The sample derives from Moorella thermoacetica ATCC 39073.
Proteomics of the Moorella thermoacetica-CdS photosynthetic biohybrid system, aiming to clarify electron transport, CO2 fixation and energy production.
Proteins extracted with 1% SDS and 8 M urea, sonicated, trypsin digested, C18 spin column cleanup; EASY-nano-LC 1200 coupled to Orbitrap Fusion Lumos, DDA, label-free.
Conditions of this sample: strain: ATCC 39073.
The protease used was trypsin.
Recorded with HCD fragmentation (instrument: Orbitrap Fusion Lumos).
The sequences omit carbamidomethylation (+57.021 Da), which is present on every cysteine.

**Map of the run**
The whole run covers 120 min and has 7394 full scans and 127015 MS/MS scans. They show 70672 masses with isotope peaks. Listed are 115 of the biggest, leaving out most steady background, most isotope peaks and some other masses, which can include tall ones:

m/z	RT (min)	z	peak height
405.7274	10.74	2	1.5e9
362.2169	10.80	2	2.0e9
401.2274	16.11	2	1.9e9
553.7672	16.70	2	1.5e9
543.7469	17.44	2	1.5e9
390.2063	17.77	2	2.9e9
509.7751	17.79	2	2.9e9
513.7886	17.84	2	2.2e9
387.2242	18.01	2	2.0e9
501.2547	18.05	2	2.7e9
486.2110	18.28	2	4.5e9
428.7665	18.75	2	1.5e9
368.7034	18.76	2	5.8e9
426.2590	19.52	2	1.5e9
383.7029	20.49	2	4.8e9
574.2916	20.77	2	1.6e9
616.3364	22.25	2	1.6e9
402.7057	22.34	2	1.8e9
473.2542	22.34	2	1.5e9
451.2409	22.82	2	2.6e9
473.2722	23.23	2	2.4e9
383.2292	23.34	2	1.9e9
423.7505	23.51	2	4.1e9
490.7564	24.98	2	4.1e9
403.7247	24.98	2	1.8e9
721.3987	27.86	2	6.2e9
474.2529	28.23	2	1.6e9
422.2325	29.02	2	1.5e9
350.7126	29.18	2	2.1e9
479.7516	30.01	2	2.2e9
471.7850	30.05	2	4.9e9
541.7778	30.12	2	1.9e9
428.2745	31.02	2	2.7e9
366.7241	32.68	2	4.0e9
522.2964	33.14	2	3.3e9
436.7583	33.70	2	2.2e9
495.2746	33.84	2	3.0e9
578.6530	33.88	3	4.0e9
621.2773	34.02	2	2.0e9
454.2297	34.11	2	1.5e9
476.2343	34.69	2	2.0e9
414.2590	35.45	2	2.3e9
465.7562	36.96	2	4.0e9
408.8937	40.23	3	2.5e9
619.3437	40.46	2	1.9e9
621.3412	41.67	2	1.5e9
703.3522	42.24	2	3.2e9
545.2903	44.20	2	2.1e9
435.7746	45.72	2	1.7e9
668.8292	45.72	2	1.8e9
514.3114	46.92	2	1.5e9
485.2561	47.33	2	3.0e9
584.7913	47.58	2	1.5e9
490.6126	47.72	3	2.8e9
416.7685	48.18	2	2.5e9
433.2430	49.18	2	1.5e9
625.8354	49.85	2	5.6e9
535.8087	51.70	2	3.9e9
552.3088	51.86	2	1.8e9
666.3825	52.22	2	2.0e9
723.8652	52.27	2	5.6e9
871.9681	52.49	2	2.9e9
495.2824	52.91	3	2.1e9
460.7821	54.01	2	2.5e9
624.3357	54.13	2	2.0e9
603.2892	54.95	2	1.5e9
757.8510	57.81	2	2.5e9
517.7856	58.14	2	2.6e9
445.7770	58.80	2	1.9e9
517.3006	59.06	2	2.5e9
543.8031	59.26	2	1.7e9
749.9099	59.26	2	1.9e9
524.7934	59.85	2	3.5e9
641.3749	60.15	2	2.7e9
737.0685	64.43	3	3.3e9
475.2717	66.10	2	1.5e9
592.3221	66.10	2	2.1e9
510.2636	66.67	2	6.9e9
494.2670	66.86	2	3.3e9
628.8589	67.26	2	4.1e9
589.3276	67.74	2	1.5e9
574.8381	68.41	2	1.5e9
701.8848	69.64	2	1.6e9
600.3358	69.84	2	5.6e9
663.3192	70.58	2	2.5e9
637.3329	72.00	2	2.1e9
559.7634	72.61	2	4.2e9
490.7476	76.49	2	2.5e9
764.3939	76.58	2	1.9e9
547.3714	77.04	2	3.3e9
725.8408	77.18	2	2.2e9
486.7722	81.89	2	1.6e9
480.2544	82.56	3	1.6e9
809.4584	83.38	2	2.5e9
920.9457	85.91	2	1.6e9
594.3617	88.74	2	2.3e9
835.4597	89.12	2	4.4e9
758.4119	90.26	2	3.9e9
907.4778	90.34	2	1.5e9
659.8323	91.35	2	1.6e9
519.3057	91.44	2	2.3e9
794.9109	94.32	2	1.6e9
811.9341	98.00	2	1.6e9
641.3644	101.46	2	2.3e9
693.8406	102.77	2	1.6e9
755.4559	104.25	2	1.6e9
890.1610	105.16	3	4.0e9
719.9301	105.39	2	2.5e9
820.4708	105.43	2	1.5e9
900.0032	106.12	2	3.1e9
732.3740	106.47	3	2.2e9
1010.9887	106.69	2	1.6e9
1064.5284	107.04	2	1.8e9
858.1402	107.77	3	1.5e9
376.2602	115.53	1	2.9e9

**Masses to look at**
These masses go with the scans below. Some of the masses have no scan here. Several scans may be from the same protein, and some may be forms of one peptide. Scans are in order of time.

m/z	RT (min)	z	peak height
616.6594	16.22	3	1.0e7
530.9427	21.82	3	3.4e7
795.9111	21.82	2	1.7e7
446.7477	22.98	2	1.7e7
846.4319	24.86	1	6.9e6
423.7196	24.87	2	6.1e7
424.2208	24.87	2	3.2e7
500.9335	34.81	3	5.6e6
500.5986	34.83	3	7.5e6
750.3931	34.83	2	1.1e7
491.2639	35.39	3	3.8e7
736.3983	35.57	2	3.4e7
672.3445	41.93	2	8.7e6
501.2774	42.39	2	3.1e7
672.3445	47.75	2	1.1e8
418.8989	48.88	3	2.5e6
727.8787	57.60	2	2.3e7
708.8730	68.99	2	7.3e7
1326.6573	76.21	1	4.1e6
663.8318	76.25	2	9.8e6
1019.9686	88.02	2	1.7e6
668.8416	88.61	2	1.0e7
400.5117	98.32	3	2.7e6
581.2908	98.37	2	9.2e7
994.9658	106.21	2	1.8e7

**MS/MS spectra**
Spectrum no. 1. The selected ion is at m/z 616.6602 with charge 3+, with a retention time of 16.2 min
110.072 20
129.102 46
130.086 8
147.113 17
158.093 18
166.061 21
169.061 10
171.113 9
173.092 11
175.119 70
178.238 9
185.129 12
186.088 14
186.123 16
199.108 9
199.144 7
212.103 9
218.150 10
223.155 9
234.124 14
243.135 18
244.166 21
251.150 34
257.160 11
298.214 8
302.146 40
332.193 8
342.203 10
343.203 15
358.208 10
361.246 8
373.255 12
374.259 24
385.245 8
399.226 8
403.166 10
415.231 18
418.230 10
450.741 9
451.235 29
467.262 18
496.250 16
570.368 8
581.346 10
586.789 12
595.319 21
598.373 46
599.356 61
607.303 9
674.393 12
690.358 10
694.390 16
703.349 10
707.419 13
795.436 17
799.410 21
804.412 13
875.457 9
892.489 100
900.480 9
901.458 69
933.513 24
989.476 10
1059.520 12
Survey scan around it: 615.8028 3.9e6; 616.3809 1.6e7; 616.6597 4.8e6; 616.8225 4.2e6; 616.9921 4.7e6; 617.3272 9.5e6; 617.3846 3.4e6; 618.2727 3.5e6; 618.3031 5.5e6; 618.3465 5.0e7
ID: IHSSSGTTGKPTVVGYTR (prob. 0.90)
From: Phenylacetate-coenzyme A ligase (Moth_0513, Q2RL46)
Ion assignments: 892.489 y8+; 175.119 y1+; 251.150 b2+; 595.319 y5+; 799.410 y16++; 110.072 imm H; 158.093 y1-NH3+; 795.436 y7+; 694.390 y6+; 496.250 y4+; 223.155 a2+; 875.457 y8-NH3+

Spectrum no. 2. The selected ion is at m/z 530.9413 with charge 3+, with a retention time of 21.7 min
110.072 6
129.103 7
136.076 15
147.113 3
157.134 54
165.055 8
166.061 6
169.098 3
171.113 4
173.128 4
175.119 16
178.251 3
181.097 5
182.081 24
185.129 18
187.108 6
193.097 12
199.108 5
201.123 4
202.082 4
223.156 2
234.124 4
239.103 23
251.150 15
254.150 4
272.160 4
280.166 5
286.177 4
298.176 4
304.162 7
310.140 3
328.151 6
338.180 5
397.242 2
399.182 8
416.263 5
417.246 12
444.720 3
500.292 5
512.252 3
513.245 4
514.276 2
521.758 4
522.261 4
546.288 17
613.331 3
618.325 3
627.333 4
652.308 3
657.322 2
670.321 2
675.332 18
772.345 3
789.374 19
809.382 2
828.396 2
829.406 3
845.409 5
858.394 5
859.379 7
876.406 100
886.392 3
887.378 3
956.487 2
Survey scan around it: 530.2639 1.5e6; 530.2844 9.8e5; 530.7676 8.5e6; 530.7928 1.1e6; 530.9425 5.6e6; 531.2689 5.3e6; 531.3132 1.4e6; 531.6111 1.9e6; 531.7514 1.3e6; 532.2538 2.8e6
ID: IHSSSGTTGKPTVVGY (prob. 0.99)
From: Phenylacetate-coenzyme A ligase (Moth_0513, Q2RL46)
Ion assignments: 182.081 y1+; 239.103 y2+; 136.076 imm Y; 251.150 b2+; 110.072 imm H; 338.180 b3+; 627.333 b13++; 512.252 b5+; 829.406 b9+ 13C; 652.308 b7-H2O+; 618.325 b13-H2O++; 828.396 b9+; 956.487 b10+; 670.321 b7+; 223.156 a2+

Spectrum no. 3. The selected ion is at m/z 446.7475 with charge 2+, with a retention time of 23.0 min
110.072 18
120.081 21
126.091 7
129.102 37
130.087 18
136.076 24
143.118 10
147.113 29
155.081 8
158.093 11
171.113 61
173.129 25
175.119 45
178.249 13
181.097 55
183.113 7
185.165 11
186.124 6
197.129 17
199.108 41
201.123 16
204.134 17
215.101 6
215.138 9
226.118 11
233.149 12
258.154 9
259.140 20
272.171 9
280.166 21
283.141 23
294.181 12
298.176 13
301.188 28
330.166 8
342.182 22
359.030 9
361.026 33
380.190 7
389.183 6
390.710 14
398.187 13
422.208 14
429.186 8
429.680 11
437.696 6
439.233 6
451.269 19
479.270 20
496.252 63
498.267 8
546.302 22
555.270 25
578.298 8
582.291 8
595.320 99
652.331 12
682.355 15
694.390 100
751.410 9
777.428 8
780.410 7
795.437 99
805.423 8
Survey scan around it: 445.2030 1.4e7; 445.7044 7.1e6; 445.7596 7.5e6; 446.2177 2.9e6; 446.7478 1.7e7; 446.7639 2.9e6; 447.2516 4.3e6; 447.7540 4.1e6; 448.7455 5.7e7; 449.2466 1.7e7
Relative to scan 1, this peptide measures about 955.48 Da lighter. The peaks in common include scan 1's y1+, y4+, y5+, y6+ and y7+.
ID: PTVVGYTR (prob. 0.99)
From: Phenylacetate-coenzyme A ligase (Moth_0513, Q2RL46)
Ion assignments: 694.390 y6+; 795.437 y7+; 595.320 y5+; 496.252 y4+; 171.113 a2+; 181.097 b2-H2O+; 175.119 y1+; 199.108 b2+; 173.129 int(TV-CO); 136.076 imm Y; 280.166 b3-H2O+; 259.140 y2-NH3+; 201.123 int(TV); 422.208 y3-NH3+; 298.176 b3+; 158.093 y1-NH3+; 258.154 y2-H2O+; 578.298 y5-NH3+; 777.428 y7-H2O+; 183.113 int(TV-H2O); 439.233 y3+

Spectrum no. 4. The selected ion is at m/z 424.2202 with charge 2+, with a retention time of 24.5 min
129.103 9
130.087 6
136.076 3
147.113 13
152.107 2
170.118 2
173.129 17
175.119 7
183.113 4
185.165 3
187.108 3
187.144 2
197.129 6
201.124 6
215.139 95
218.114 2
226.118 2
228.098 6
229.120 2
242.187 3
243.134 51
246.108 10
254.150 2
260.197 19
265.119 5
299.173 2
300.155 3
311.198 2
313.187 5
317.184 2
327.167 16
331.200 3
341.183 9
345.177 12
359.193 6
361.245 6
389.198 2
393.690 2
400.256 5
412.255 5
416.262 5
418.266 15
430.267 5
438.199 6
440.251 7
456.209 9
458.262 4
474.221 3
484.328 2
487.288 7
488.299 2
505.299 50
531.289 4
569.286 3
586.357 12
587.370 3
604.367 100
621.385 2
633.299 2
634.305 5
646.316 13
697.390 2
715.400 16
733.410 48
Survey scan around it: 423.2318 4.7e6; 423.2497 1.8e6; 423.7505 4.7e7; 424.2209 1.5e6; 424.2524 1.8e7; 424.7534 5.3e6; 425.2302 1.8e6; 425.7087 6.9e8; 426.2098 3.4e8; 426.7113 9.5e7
ID: SLDDLQR via the M+1 peak (prob. 0.60)
From: Phenylacetate-coenzyme A ligase (Moth_0513, Q2RL46), if the peptide is right
Ion assignments: 173.129 a2+; 646.316 y5+; 175.119 y1+; 201.124 b2+; 416.262 y3+; 531.289 y4+; 183.113 b2-H2O+

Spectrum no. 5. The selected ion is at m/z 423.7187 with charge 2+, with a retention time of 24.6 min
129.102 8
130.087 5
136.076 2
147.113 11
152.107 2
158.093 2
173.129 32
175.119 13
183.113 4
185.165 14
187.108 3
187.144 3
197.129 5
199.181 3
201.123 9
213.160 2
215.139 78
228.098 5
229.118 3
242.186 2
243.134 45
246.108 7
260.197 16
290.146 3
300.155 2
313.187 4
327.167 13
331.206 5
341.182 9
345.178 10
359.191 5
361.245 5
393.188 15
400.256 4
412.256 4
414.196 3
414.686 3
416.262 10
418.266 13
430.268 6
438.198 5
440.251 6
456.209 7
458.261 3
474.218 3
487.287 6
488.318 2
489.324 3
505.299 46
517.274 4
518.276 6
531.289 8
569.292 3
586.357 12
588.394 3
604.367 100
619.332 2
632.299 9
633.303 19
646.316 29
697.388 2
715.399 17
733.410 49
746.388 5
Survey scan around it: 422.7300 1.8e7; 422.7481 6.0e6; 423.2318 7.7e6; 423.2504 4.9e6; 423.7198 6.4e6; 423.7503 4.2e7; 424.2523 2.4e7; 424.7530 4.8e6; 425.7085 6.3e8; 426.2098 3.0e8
ID: SLDDLQR (prob. 0.65)
From: Phenylacetate-coenzyme A ligase (Moth_0513, Q2RL46), if the peptide is right
Ion assignments: 173.129 a2+; 646.316 y5+; 175.119 y1+; 416.262 y3+; 201.123 b2+; 531.289 y4+; 183.113 b2-H2O+; 158.093 y1-NH3+

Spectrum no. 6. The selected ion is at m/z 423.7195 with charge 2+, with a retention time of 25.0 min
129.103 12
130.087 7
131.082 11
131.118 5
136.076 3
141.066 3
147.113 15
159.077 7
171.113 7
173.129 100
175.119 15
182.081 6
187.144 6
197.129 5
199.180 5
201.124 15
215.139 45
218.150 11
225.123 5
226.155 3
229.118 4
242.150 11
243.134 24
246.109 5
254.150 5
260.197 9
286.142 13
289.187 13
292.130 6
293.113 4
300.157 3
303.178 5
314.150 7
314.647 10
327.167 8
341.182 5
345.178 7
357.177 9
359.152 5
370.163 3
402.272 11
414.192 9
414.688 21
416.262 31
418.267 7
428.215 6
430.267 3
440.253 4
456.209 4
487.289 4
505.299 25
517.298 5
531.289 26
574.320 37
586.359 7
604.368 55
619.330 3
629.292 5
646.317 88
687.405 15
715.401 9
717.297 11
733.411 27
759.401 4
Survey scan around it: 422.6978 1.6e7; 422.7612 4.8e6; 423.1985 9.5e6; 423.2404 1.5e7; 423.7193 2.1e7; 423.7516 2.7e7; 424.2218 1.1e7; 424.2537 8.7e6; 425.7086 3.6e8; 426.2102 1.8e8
ID: SLDDLQR (prob. 0.98)
From: Phenylacetate-coenzyme A ligase (Moth_0513, Q2RL46)
Ion assignments: 173.129 a2+; 646.317 y5+; 416.262 y3+; 531.289 y4+; 201.124 b2+; 175.119 y1+; 357.177 int(DLQ); 303.178 y2+; 629.292 y5-NH3+; 759.401 y6+
Probably co-isolated: GTLGDIAAK/2 at m/z 423.24, with 147.113 y1+; 159.077 b2+; 218.150 y2+; 289.187 y3+; 402.272 y4+; 517.298 y5+; 574.320 y6+; 687.405 y7+

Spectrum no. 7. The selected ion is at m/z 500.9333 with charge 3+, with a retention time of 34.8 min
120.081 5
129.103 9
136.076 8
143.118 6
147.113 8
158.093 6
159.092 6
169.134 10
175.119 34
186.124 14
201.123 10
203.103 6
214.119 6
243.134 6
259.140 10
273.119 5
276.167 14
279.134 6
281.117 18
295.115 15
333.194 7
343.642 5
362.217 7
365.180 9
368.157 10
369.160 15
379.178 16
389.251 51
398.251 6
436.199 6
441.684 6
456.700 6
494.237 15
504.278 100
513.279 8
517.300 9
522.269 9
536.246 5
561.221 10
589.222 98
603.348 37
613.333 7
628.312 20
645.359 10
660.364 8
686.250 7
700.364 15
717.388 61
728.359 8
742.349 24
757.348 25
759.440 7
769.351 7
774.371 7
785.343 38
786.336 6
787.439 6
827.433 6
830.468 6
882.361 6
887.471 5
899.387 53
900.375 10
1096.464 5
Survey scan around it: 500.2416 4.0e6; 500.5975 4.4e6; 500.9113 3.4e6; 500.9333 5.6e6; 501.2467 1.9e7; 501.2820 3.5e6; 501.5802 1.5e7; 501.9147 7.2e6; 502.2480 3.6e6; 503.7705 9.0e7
ID: RQLDDNLQEQLK via the M+1 peak (prob. 0.85)
From: ATP synthase subunit alpha (atpA, Q2RFX7)
Ion assignments: 742.349 b6+; 628.312 b5+; 645.359 y5+; 517.300 y4+; 129.103 y1-H2O+; 147.113 y1+; 513.279 b4+; 398.251 b3+

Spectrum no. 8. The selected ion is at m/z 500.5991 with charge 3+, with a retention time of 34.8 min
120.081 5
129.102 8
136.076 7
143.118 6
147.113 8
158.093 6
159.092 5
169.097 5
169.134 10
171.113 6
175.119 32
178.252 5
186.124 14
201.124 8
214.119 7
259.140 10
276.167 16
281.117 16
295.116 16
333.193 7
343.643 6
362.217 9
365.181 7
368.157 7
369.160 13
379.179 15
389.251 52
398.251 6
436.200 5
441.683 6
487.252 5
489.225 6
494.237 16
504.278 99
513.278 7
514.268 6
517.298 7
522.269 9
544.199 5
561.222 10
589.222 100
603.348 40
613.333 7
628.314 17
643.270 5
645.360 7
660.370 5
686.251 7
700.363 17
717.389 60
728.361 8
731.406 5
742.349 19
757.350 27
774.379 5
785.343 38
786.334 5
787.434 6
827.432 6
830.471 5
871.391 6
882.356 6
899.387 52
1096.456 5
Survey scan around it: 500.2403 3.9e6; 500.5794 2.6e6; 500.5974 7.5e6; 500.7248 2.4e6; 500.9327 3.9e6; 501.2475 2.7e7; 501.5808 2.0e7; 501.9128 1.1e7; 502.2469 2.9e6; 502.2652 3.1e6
ID: RQLDDNLQEQLK (prob. 0.90)
From: ATP synthase subunit alpha (atpA, Q2RFX7)
Ion assignments: 742.349 b6+; 628.314 b5+; 147.113 y1+; 129.102 y1-H2O+; 645.360 y5+; 513.278 b4+; 517.298 y4+; 398.251 b3+

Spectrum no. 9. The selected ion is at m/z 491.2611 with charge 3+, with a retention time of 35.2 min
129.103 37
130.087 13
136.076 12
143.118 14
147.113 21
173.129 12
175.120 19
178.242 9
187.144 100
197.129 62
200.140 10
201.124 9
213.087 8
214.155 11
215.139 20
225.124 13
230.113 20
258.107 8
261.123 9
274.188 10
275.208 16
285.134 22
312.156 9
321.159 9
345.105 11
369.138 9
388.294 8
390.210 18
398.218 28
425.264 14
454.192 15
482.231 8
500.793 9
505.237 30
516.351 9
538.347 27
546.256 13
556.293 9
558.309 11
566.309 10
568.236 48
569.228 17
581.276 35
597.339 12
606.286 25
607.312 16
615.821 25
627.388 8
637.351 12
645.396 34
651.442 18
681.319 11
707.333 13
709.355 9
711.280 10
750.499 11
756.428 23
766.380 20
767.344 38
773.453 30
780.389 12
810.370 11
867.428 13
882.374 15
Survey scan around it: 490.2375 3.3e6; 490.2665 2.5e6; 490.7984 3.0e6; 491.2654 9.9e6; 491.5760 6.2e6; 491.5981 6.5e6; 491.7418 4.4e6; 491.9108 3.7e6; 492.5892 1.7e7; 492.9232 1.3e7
ID: QLDDNLQEQLKK (prob. 0.90)
From: ATP synthase subunit alpha (atpA, Q2RFX7)
Ion assignments: 568.236 b5-H2O+; 129.103 y1-H2O+; 645.396 y5+; 773.453 y6+; 615.821 y10++; 756.428 y6-NH3+; 147.113 y1+; 607.312 y10-NH3++; 275.208 y2+; 454.192 b4-H2O+; 130.087 y1-NH3+; 225.124 b2-NH3+; 681.319 b6-H2O+; 214.155 a2+; 558.309 y9++; 345.105 int(DDN); 810.370 b7-NH3+; 516.351 y4+; 500.793 y8++; 388.294 y3+; 627.388 y5-H2O+

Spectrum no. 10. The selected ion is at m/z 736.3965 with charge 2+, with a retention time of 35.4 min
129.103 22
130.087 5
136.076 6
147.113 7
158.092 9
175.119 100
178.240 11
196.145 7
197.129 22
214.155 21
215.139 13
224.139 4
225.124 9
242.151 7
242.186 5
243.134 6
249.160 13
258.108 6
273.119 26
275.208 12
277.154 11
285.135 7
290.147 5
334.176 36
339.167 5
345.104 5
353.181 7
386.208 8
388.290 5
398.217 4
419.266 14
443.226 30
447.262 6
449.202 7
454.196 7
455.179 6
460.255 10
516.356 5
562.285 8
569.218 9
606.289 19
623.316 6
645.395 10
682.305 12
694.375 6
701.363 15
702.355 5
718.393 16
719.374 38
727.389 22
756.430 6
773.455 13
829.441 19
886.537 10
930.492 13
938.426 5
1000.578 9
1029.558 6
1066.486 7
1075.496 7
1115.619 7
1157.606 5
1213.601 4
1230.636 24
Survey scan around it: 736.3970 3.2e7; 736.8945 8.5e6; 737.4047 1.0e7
The same neutral mass as scan 9, at another charge and at about the same time. The peaks in common include that scan's y1+, y2+, y3+, y4+, y5+ and y6+.
ID: QLDDNLQEQLKK (prob. 0.90)
From: ATP synthase subunit alpha (atpA, Q2RFX7)
Ion assignments: 1230.636 y10+; 727.389 precursor-H2O++; 129.103 y1-H2O+; 214.155 a2+; 773.455 y6+; 682.305 b6-NH3+; 275.208 y2+; 645.395 y5+; 886.537 y7+; 569.218 b5-NH3+; 1000.578 y8+; 225.124 b2-NH3+; 1066.486 b9-H2O+; 1115.619 y9+; 147.113 y1+; 242.151 b2+; 454.196 b4-H2O+; 756.430 y6-NH3+; 455.179 b4-NH3+; 130.087 y1-NH3+; 516.356 y4+; 388.290 y3+; 345.104 int(DDN); 339.167 b3-H2O+; 938.426 b8-H2O+; 224.139 b2-H2O+; 1213.601 y10-NH3+

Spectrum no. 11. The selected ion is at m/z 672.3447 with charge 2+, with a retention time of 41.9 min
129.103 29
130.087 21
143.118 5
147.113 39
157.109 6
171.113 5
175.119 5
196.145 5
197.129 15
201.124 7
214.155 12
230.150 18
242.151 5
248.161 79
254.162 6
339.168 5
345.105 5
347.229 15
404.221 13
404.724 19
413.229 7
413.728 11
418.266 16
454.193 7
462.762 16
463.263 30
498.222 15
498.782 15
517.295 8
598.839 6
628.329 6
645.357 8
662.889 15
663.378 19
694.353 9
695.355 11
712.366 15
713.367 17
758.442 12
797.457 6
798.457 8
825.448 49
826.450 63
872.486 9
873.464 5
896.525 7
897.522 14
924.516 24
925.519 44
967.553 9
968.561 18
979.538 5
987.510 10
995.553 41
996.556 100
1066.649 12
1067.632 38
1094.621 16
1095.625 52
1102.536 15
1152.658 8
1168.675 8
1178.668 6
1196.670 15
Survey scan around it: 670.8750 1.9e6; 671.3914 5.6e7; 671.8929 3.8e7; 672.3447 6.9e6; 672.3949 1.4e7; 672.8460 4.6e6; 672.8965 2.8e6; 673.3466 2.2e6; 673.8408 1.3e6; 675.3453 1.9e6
Relative to scan 10, the neutral mass is about 128.10 Da lighter. The peaks in common include scan 10's b2+ and y1+. Shifted by that mass: that scan's y5+ to 517.295 (y4+ here), y6+ to 645.357 (y5+ here), y7+ to 758.442 (y6+ here), y8+ to 872.486 (y7+ here), y9+ to 987.510 (y8+ here).
ID: QLDDNLQEQLK (prob. 0.90)
From: ATP synthase subunit alpha (atpA, Q2RFX7)
Ion assignments: 147.113 y1+; 129.103 y1-H2O+; 130.087 y1-NH3+; 1102.536 y9+; 758.442 y6+; 214.155 a2+; 987.510 y8+; 872.486 y7+; 517.295 y4+; 645.357 y5+; 454.193 b4-H2O+; 628.329 y5-NH3+; 242.151 b2+; 339.168 b3-H2O+
Probably co-isolated: RPEDITLVAVTK/2 at m/z 671.39, with 248.161 y2+; 254.162 b2+; 347.229 y3+; 418.266 y4+; 712.366 b6+; 825.448 b7+; 924.516 b8+; 995.553 b9+; 1094.621 b10+

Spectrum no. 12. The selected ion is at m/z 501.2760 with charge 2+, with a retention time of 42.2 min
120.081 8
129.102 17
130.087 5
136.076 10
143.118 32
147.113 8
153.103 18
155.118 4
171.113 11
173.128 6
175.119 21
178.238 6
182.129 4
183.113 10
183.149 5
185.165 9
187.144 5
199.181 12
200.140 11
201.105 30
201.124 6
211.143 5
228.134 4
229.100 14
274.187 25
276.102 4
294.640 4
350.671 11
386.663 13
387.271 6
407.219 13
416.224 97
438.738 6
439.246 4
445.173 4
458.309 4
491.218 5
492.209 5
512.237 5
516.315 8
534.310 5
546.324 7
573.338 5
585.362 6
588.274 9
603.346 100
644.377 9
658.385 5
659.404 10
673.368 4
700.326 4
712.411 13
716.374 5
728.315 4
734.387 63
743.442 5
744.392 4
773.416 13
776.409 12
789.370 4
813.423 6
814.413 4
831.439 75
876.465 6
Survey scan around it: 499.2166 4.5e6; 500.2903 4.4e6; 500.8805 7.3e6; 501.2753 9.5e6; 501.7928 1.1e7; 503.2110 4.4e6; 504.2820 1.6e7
ID: AVPMSEIVR (prob. 0.99)
From: Phenylacetate-coenzyme A ligase (Moth_0513, Q2RL46)
Ion assignments: 603.346 y5+; 416.224 y7++; 831.439 y7+; 734.387 y6+; 143.118 a2+; 201.105 int(PM-CO); 274.187 y2+; 175.119 y1+; 153.103 b2-H2O+; 229.100 int(PM); 407.219 y7-H2O++; 171.113 b2+; 516.315 y4+; 813.423 y7-H2O+; 387.271 y3+; 716.374 y6-H2O+; 445.173 int(PMSE); 814.413 y7-NH3+

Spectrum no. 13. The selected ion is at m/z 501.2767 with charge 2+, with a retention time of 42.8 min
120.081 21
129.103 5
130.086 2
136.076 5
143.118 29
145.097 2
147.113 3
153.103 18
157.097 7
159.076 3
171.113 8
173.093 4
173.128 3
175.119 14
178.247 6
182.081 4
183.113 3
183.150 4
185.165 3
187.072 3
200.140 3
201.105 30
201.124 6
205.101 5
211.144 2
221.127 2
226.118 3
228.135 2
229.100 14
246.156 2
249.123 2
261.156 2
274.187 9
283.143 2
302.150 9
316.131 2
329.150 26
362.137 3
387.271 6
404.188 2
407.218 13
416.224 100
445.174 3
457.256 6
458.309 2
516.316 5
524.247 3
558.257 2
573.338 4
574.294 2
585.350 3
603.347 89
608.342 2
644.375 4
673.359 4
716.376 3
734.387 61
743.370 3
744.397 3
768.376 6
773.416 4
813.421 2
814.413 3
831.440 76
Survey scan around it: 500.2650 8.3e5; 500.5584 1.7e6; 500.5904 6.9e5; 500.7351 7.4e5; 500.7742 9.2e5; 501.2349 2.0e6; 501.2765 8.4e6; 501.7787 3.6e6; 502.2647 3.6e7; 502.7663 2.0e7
The same precursor as scan 12. The peaks in common include that scan's y1+, y2+, y3+, y4+, y5+, y6+, y7+ and y7++.
ID: AVPMSEIVR (prob. 0.99)
From: Phenylacetate-coenzyme A ligase (Moth_0513, Q2RL46)
Ion assignments: 416.224 y7++; 603.347 y5+; 831.440 y7+; 734.387 y6+; 201.105 int(PM-CO); 143.118 a2+; 153.103 b2-H2O+; 229.100 int(PM); 175.119 y1+; 407.218 y7-H2O++; 274.187 y2+; 171.113 b2+; 387.271 y3+; 516.316 y4+; 814.413 y7-NH3+; 445.174 int(PMSE); 716.376 y6-H2O+; 316.131 int(PMS); 558.257 int(PMSEI)

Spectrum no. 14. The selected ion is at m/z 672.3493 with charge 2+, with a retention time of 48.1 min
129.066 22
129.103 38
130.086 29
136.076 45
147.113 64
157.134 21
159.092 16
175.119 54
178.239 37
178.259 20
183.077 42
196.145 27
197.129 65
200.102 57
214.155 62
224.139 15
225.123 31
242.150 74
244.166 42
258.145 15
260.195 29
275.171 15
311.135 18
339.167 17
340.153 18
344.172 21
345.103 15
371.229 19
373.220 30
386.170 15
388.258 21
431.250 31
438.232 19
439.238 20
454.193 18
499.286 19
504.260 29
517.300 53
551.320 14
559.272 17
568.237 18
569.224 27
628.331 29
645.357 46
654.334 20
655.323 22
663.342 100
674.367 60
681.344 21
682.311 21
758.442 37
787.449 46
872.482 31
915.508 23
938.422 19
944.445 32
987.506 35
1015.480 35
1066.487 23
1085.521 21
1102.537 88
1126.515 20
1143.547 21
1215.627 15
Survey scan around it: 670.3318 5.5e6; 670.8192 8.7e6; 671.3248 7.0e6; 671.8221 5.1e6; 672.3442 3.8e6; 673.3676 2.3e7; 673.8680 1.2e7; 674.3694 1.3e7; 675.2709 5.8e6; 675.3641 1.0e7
Same precursor as scan 11, but 6 min later. Shared peaks include scan 11's b2+, y1+, y4+, y5+, y6+, y7+, y8+ and y9+.
ID: QLDDNLQEQLK (prob. 0.90)
From: ATP synthase subunit alpha (atpA, Q2RFX7)
Ion assignments: 663.342 precursor-H2O++; 1102.537 y9+; 242.150 b2+; 147.113 y1+; 214.155 a2+; 517.300 y4+; 645.357 y5+; 129.103 y1-H2O+; 758.442 y6+; 987.506 y8+; 225.123 b2-NH3+; 872.482 y7+; 628.331 y5-NH3+; 260.195 y2+; 130.086 y1-NH3+; 569.224 b5-NH3+; 1066.487 b9-H2O+; 388.258 y3+; 682.311 b6-NH3+; 1085.521 y9-NH3+; 371.229 y3-NH3+; 938.422 b8-H2O+; 499.286 y4-H2O+; 568.237 b5-H2O+; 454.193 b4-H2O+; 340.153 b3-NH3+; 339.167 b3-H2O+; 1215.627 y10+; 224.139 b2-H2O+; 345.103 int(DDN); 386.170 int(QEQ)

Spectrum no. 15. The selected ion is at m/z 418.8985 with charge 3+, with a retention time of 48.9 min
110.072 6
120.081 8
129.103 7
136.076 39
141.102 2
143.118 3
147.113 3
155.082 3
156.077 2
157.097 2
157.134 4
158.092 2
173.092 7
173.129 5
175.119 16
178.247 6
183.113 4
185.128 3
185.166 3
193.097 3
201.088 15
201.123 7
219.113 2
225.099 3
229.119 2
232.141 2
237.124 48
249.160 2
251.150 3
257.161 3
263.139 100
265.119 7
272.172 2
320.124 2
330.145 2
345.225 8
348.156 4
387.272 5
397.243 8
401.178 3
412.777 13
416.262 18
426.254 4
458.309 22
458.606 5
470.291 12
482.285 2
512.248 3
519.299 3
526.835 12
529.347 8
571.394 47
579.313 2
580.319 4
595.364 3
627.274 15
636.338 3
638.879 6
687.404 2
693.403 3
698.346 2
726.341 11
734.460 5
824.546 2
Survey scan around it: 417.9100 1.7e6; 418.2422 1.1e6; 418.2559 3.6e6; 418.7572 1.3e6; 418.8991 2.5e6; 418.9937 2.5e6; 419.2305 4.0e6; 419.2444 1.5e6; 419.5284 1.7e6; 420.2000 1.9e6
ID: N(deam)ERPEVLAGIR (prob. 0.90)
From: ATP synthase subunit alpha (atpA, Q2RFX7)
Ion assignments: 416.262 y4+; 175.119 y1+; 627.274 b5+; 726.341 b6+; 345.225 y3+; 529.347 y5+; 401.178 b3+; 158.092 y1-NH3+; 698.346 a6+

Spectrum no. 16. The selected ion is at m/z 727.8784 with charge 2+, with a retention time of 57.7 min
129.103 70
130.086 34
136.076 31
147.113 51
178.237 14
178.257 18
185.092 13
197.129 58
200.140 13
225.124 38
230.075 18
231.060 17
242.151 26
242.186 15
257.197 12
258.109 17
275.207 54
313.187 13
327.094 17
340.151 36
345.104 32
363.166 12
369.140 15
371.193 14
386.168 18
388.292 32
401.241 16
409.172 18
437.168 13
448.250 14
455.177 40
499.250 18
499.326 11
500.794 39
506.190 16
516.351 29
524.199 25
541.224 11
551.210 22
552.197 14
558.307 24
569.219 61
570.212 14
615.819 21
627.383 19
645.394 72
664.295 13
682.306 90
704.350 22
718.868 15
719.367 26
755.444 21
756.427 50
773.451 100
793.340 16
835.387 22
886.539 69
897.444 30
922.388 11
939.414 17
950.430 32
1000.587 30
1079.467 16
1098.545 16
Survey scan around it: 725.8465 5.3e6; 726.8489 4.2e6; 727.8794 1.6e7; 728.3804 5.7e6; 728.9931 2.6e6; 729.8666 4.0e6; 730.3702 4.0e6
Relative to scan 9, this peptide measures about 17.02 Da lighter. Shared peaks include that scan's y2+, y3+, y4+, y5+, y6+, y8++, y9++ and y10++.
ID: (pyro)-QLDDNLQEQLKK (prob. 0.99)
From: ATP synthase subunit alpha (atpA, Q2RFX7)
Ion assignments: 773.451 y6+; 682.306 b6+; 645.394 y5+; 129.103 y1-H2O+; 886.539 y7+; 569.219 b5+; 197.129 a2+; 275.207 y2+; 147.113 y1+; 756.427 y6-NH3+; 455.177 b4+; 500.794 y8++; 225.124 b2+; 340.151 b3+; 130.086 y1-NH3+; 388.292 y3+; 345.104 int(DDN); 1000.587 y8+; 516.351 y4+; 242.151 int(LQ); 719.367 precursor-NH3++; 558.307 y9++; 551.210 b5-H2O+; 615.819 y10++; 755.444 y6-H2O+; 627.383 y5-H2O+; 230.075 int(DN); 386.168 int(QEQ); 499.250 int(LQEQ); 258.109 int(QE); 939.414 b8+; 231.060 int(DD); 793.340 b7-NH3+; 242.186 int(LK); 718.868 precursor-H2O++; 371.193 int(LQE); 552.197 b5-NH3+; 664.295 b6-H2O+; 437.168 b4-H2O+; 257.197 y2-H2O+; 922.388 b8-NH3+; 499.326 y4-NH3+; 541.224 a5+

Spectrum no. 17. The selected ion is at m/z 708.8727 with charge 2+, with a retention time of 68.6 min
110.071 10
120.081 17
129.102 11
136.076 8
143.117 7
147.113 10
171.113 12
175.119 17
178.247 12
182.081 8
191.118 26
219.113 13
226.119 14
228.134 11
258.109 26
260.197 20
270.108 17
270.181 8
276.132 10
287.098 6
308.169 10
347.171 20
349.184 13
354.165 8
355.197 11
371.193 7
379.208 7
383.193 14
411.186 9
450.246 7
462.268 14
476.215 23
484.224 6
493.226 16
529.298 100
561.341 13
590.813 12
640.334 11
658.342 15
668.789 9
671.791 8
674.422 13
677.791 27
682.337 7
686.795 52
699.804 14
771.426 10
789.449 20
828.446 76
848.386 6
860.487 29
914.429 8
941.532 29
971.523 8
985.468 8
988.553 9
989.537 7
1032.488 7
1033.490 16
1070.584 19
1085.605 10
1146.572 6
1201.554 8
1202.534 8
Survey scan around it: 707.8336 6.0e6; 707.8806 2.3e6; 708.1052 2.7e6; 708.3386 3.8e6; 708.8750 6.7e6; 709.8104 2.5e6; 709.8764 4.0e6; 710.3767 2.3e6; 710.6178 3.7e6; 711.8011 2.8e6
ID: AFQEIGLEPGDIK (prob. 0.99)
From: Phenylacetate-coenzyme A ligase (Moth_0513, Q2RL46)
Ion assignments: 529.298 y5+; 828.446 y8+; 941.532 y9+; 258.109 int(QE); 191.118 a2+; 476.215 b4+; 260.197 y2+; 347.171 b3+; 1070.584 y10+; 120.081 imm F; 270.108 int(PGD); 658.342 y6+; 383.193 int(PGDI); 462.268 y9-H2O++; 219.113 b2+; 590.813 y11-H2O++; 171.113 int(IG); 640.334 y6-H2O+; 129.102 y1-H2O+; 276.132 int(FQ); 147.113 y1+; 771.426 y7+; 143.117 int(IG-CO); 371.193 int(QEI)

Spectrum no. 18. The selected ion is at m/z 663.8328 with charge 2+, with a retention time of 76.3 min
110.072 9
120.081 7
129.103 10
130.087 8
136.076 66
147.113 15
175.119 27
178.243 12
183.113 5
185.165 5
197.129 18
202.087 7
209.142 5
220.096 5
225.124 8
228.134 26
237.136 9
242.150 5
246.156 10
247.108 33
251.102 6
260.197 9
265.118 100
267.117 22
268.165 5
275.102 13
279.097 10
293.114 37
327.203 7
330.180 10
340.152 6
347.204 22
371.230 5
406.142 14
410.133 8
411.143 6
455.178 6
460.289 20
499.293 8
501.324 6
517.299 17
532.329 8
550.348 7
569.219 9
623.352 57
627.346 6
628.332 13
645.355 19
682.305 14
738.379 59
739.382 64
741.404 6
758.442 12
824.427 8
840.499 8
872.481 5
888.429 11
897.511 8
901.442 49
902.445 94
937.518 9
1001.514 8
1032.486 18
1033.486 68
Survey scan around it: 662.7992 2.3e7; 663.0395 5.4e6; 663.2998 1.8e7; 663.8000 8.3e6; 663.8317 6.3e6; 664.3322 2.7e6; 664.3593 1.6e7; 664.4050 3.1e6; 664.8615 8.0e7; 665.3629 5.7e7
Relative to scan 11, this peptide measures about 17.02 Da lighter. Recurring here: that scan's y1+, y4+, y5+, y6+ and y7+. Moved by the same mass: that scan's b2+ to 225.124.
ID: (pyro)-QLDDNLQEQLK (prob. 0.99)
From: ATP synthase subunit alpha (atpA, Q2RFX7)
Ion assignments: 645.355 y5+; 197.129 a2+; 517.299 y4+; 147.113 y1+; 682.305 b6+; 628.332 y5-NH3+; 758.442 y6+; 129.103 y1-H2O+; 260.197 y2+; 569.219 b5+; 225.124 b2+; 130.087 y1-NH3+; 499.293 y4-H2O+; 340.152 b3+; 627.346 y5-H2O+; 455.178 b4+; 872.481 y7+; 371.230 y3-NH3+
Probably co-isolated: EYMYDYLTAR/2 at m/z 662.80, with 175.119 y1+; 246.156 y2+; 293.114 b2+; 347.204 y3+; 460.289 y4+; 623.352 y5+; 738.379 y6+; 901.442 y7+; 1032.486 y8+

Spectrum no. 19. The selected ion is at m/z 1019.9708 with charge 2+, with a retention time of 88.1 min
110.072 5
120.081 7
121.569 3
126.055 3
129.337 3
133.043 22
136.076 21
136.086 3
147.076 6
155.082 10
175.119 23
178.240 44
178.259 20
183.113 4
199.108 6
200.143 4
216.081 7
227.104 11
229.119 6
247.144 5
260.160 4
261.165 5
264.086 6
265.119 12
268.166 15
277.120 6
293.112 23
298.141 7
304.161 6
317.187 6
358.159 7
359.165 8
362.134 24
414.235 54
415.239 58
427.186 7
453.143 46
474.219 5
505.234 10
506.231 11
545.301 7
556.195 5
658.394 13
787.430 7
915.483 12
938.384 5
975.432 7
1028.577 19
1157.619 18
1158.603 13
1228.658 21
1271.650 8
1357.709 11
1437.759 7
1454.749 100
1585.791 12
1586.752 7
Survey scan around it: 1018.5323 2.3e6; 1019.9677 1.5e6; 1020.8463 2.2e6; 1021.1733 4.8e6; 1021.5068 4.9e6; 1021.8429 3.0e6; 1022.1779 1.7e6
ID: YECMPEAELQELQLER via the M+1 peak (prob. 0.99)
From: Phenylacetate-coenzyme A ligase (Moth_0513, Q2RL46)
Ion assignments: 1454.749 y12+; 453.143 b3+; 293.112 b2+; 175.119 y1+; 133.043 imm C(cam); 136.076 imm Y; 1228.658 y10+; 1028.577 y8+; 1157.619 y9+; 658.394 y5+; 265.119 a2+; 915.483 y7+; 1585.791 y13+; 1357.709 y11+; 227.104 int(PE); 298.141 int(PEA); 787.430 y6+; 427.186 int(PEAE); 545.301 y4+; 304.161 y2+; 199.108 int(PE-CO)

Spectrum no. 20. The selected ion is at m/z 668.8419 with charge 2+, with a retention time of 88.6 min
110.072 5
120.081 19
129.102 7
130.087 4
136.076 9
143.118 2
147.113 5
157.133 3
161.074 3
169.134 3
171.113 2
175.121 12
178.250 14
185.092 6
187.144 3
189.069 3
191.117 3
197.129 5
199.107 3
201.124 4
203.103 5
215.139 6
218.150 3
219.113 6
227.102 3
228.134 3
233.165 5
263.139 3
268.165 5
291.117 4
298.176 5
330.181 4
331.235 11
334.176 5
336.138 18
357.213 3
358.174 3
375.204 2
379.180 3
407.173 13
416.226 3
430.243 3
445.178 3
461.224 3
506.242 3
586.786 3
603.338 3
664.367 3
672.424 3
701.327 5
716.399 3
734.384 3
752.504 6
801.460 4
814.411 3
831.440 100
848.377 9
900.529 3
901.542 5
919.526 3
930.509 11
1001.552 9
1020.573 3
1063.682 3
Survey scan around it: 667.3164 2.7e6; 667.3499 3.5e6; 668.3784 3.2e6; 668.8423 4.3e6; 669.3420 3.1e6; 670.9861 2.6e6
Compared with scan 13, the neutral mass is about 335.13 Da heavier. The peaks in common include scan 13's y1+, y5+, y6+, y7+ and y7++. Shifted by that mass: scan 13's b2+ to 506.242 (b5+ here).
ID: GMFAVPMSEIVR (prob. 0.99)
From: Phenylacetate-coenzyme A ligase (Moth_0513, Q2RL46)
Ion assignments: 831.440 y7+; 120.081 imm F; 336.138 b3+; 407.173 b4+; 175.121 y1+; 930.509 y8+; 1001.552 y9+; 219.113 int(FA); 268.165 int(AVP); 197.129 int(VP); 814.411 y7-NH3+; 169.134 int(VP-CO); 379.180 a4+; 191.117 int(FA-CO); 506.242 b5+; 734.384 y6+; 603.338 y5+; 189.069 b2+; 416.226 y7++; 161.074 a2+; 445.178 int(PMSE); 143.118 int(AV-CO); 171.113 int(AV)

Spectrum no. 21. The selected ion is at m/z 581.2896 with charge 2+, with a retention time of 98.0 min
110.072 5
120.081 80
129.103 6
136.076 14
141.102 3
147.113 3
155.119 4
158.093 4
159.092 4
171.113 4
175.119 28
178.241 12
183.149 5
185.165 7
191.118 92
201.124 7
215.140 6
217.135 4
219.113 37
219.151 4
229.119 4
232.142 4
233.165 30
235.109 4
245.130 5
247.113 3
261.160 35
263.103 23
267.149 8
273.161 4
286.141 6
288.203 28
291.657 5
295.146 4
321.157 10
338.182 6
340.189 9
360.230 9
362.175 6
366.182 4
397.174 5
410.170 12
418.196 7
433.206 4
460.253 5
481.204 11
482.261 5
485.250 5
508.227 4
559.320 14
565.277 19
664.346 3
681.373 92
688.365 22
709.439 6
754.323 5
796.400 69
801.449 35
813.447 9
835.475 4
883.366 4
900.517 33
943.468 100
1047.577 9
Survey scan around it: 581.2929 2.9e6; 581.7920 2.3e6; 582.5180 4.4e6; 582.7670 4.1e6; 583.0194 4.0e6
ID: AFFDVPFYR (prob. 0.99)
From: Phenylacetate-coenzyme A ligase (Moth_0513, Q2RL46)
Ion assignments: 943.468 y7+; 681.373 y5+; 191.118 a2+; 120.081 imm F; 796.400 y6+; 219.113 b2+; 175.119 y1+; 263.103 int(FD); 565.277 y4-NH3+; 136.076 imm Y; 410.170 int(FFD); 481.204 b4+; 321.157 y2-NH3+; 267.149 int(FF-CO); 338.182 y2+; 291.657 y4++; 485.250 y3+; 245.130 int(PF); 366.182 b3+; 158.093 y1-NH3+; 235.109 int(FD-CO); 295.146 int(FF); 217.135 int(PF-CO); 664.346 y5-NH3+

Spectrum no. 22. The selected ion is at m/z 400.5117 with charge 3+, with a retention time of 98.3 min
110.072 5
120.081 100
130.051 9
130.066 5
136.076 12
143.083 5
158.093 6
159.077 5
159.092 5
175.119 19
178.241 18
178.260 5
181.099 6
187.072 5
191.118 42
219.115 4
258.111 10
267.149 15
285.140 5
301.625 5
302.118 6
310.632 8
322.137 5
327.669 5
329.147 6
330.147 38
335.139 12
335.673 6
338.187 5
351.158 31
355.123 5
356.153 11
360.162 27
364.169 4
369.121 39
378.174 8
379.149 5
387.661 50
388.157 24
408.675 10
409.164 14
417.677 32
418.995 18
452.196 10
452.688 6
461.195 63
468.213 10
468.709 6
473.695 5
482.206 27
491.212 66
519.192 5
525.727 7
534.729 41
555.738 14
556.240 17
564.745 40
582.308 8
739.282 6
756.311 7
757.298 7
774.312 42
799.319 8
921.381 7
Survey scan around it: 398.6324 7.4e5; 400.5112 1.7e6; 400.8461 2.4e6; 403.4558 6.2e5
Compared with scan 21, the neutral mass is about 37.95 Da heavier. Recurring here: that scan's b2+, y1+ and y2+.
ID: AFFDVPFYR and a calcium ion in place of two protons (+37.947 Da), position not fixed by the fragments (prob. 0.90)
From: Phenylacetate-coenzyme A ligase (Moth_0513, Q2RL46)
Ion assignments: 120.081 imm F; 491.212 y7++; 191.118 a2+; 564.745 y8++; 417.677 y6++; 482.206 y7-H2O++; 175.119 y1+; 556.240 y8-NH3++; 555.738 y8-H2O++; 409.164 y6-NH3++; 136.076 imm Y; 408.675 y6-H2O++; 582.308 y4+; 158.093 y1-NH3+; 338.187 y2+; 219.115 b2+

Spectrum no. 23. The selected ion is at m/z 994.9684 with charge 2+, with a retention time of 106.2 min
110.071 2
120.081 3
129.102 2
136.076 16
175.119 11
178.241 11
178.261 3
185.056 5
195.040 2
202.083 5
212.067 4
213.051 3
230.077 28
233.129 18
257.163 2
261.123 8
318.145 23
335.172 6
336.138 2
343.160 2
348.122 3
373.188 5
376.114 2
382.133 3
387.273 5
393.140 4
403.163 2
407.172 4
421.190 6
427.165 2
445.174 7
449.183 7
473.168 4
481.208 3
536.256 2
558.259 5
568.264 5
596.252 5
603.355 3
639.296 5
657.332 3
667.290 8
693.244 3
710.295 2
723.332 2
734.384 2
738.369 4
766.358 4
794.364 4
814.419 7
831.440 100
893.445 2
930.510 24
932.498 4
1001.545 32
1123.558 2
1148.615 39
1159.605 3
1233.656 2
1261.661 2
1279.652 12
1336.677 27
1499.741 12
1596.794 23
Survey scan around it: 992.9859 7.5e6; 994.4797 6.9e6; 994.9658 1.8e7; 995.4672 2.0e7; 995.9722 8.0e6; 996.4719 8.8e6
Relative to scan 20, the neutral mass is about 652.25 Da heavier. Recurring here: that scan's y1+, y6+, y7+, y8+ and y9+.
ID: DNYPYGMFAVPMSEIVR (prob. 0.99)
From: Phenylacetate-coenzyme A ligase (Moth_0513, Q2RL46)
Ion assignments: 831.440 y7+; 1148.615 y10+; 1001.545 y9+; 230.077 b2+; 1336.677 y12+; 930.510 y8+; 1596.794 y14+; 318.145 int(PYG); 233.129 int(YP-CO); 136.076 imm Y; 1279.652 y11+; 1499.741 y13+; 175.119 y1+; 667.290 int(PYGMFA); 261.123 int(YP); 445.174 int(PMSE); 814.419 y7-NH3+; 449.183 int(PYGM); 387.273 y3+; 596.252 int(PYGMF); 558.259 int(PMSEI); 202.083 a2+; 212.067 b2-H2O+; 407.172 int(GMFA); 393.140 b3+; 473.168 b4-NH3+; 213.051 b2-NH3+; 657.332 int(PMSEIV); 348.122 int(MSE); 481.208 int(YPYG); 120.081 imm F; 734.384 y6+; 336.138 int(GMF); 257.163 y2-NH3+; 376.114 b3-NH3+

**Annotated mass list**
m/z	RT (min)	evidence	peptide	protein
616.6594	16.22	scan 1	IHSSSGTTGKPTVVGYTR	Phenylacetate-coenzyme A ligase (Q2RL46)
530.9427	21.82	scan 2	IHSSSGTTGKPTVVGY	Phenylacetate-coenzyme A ligase (Q2RL46)
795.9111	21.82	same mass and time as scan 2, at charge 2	IHSSSGTTGKPTVVGY	Phenylacetate-coenzyme A ligase (Q2RL46)
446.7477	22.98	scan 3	PTVVGYTR	Phenylacetate-coenzyme A ligase (Q2RL46)
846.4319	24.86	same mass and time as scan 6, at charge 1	SLDDLQR	Phenylacetate-coenzyme A ligase (Q2RL46)
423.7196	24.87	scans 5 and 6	SLDDLQR	Phenylacetate-coenzyme A ligase (Q2RL46)
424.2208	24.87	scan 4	SLDDLQR via the M+1 peak (uncertain)	Phenylacetate-coenzyme A ligase (Q2RL46), if the peptide is right
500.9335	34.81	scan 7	RQLDDNLQEQLK via the M+1 peak	atpA
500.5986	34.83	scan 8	RQLDDNLQEQLK	atpA
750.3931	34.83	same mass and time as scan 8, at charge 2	RQLDDNLQEQLK	atpA
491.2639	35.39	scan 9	QLDDNLQEQLKK	atpA
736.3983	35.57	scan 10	QLDDNLQEQLKK	atpA
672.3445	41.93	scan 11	QLDDNLQEQLK	atpA
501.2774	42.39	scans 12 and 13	AVPMSEIVR	Phenylacetate-coenzyme A ligase (Q2RL46)
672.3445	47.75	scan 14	QLDDNLQEQLK	atpA
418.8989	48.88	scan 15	N(deam)ERPEVLAGIR	atpA
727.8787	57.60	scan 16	(pyro)-QLDDNLQEQLKK	atpA
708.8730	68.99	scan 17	AFQEIGLEPGDIK	Phenylacetate-coenzyme A ligase (Q2RL46)
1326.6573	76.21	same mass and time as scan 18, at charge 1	(pyro)-QLDDNLQEQLK	atpA
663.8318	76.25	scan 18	(pyro)-QLDDNLQEQLK	atpA
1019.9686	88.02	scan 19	YECMPEAELQELQLER via the M+1 peak	Phenylacetate-coenzyme A ligase (Q2RL46)
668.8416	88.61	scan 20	GMFAVPMSEIVR	Phenylacetate-coenzyme A ligase (Q2RL46)
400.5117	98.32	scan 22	AFFDVPFYR with a calcium ion in place of two protons (+37.947 Da) (unlocalised)	Phenylacetate-coenzyme A ligase (Q2RL46)
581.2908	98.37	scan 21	AFFDVPFYR	Phenylacetate-coenzyme A ligase (Q2RL46)
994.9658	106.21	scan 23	DNYPYGMFAVPMSEIVR	Phenylacetate-coenzyme A ligase (Q2RL46)

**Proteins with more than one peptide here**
- Scans 1, 2, 3, 6, 12, 13, 17, 19, 20, 21, 22 and 23: 10 peptides of Phenylacetate-coenzyme A ligase (Moth_0513, Q2RL46). These scans cover residues 7-22, 30-38, 40-59 and 70-104 of its 432 residues. Scans 4 and 5 may belong here too.
- Scans 7, 8, 9, 10, 11, 14, 15, 16 and 18: 4 peptides of ATP synthase subunit alpha (atpA, Q2RFX7). These scans cover residues 467-477 and 480-492 of its 507 residues.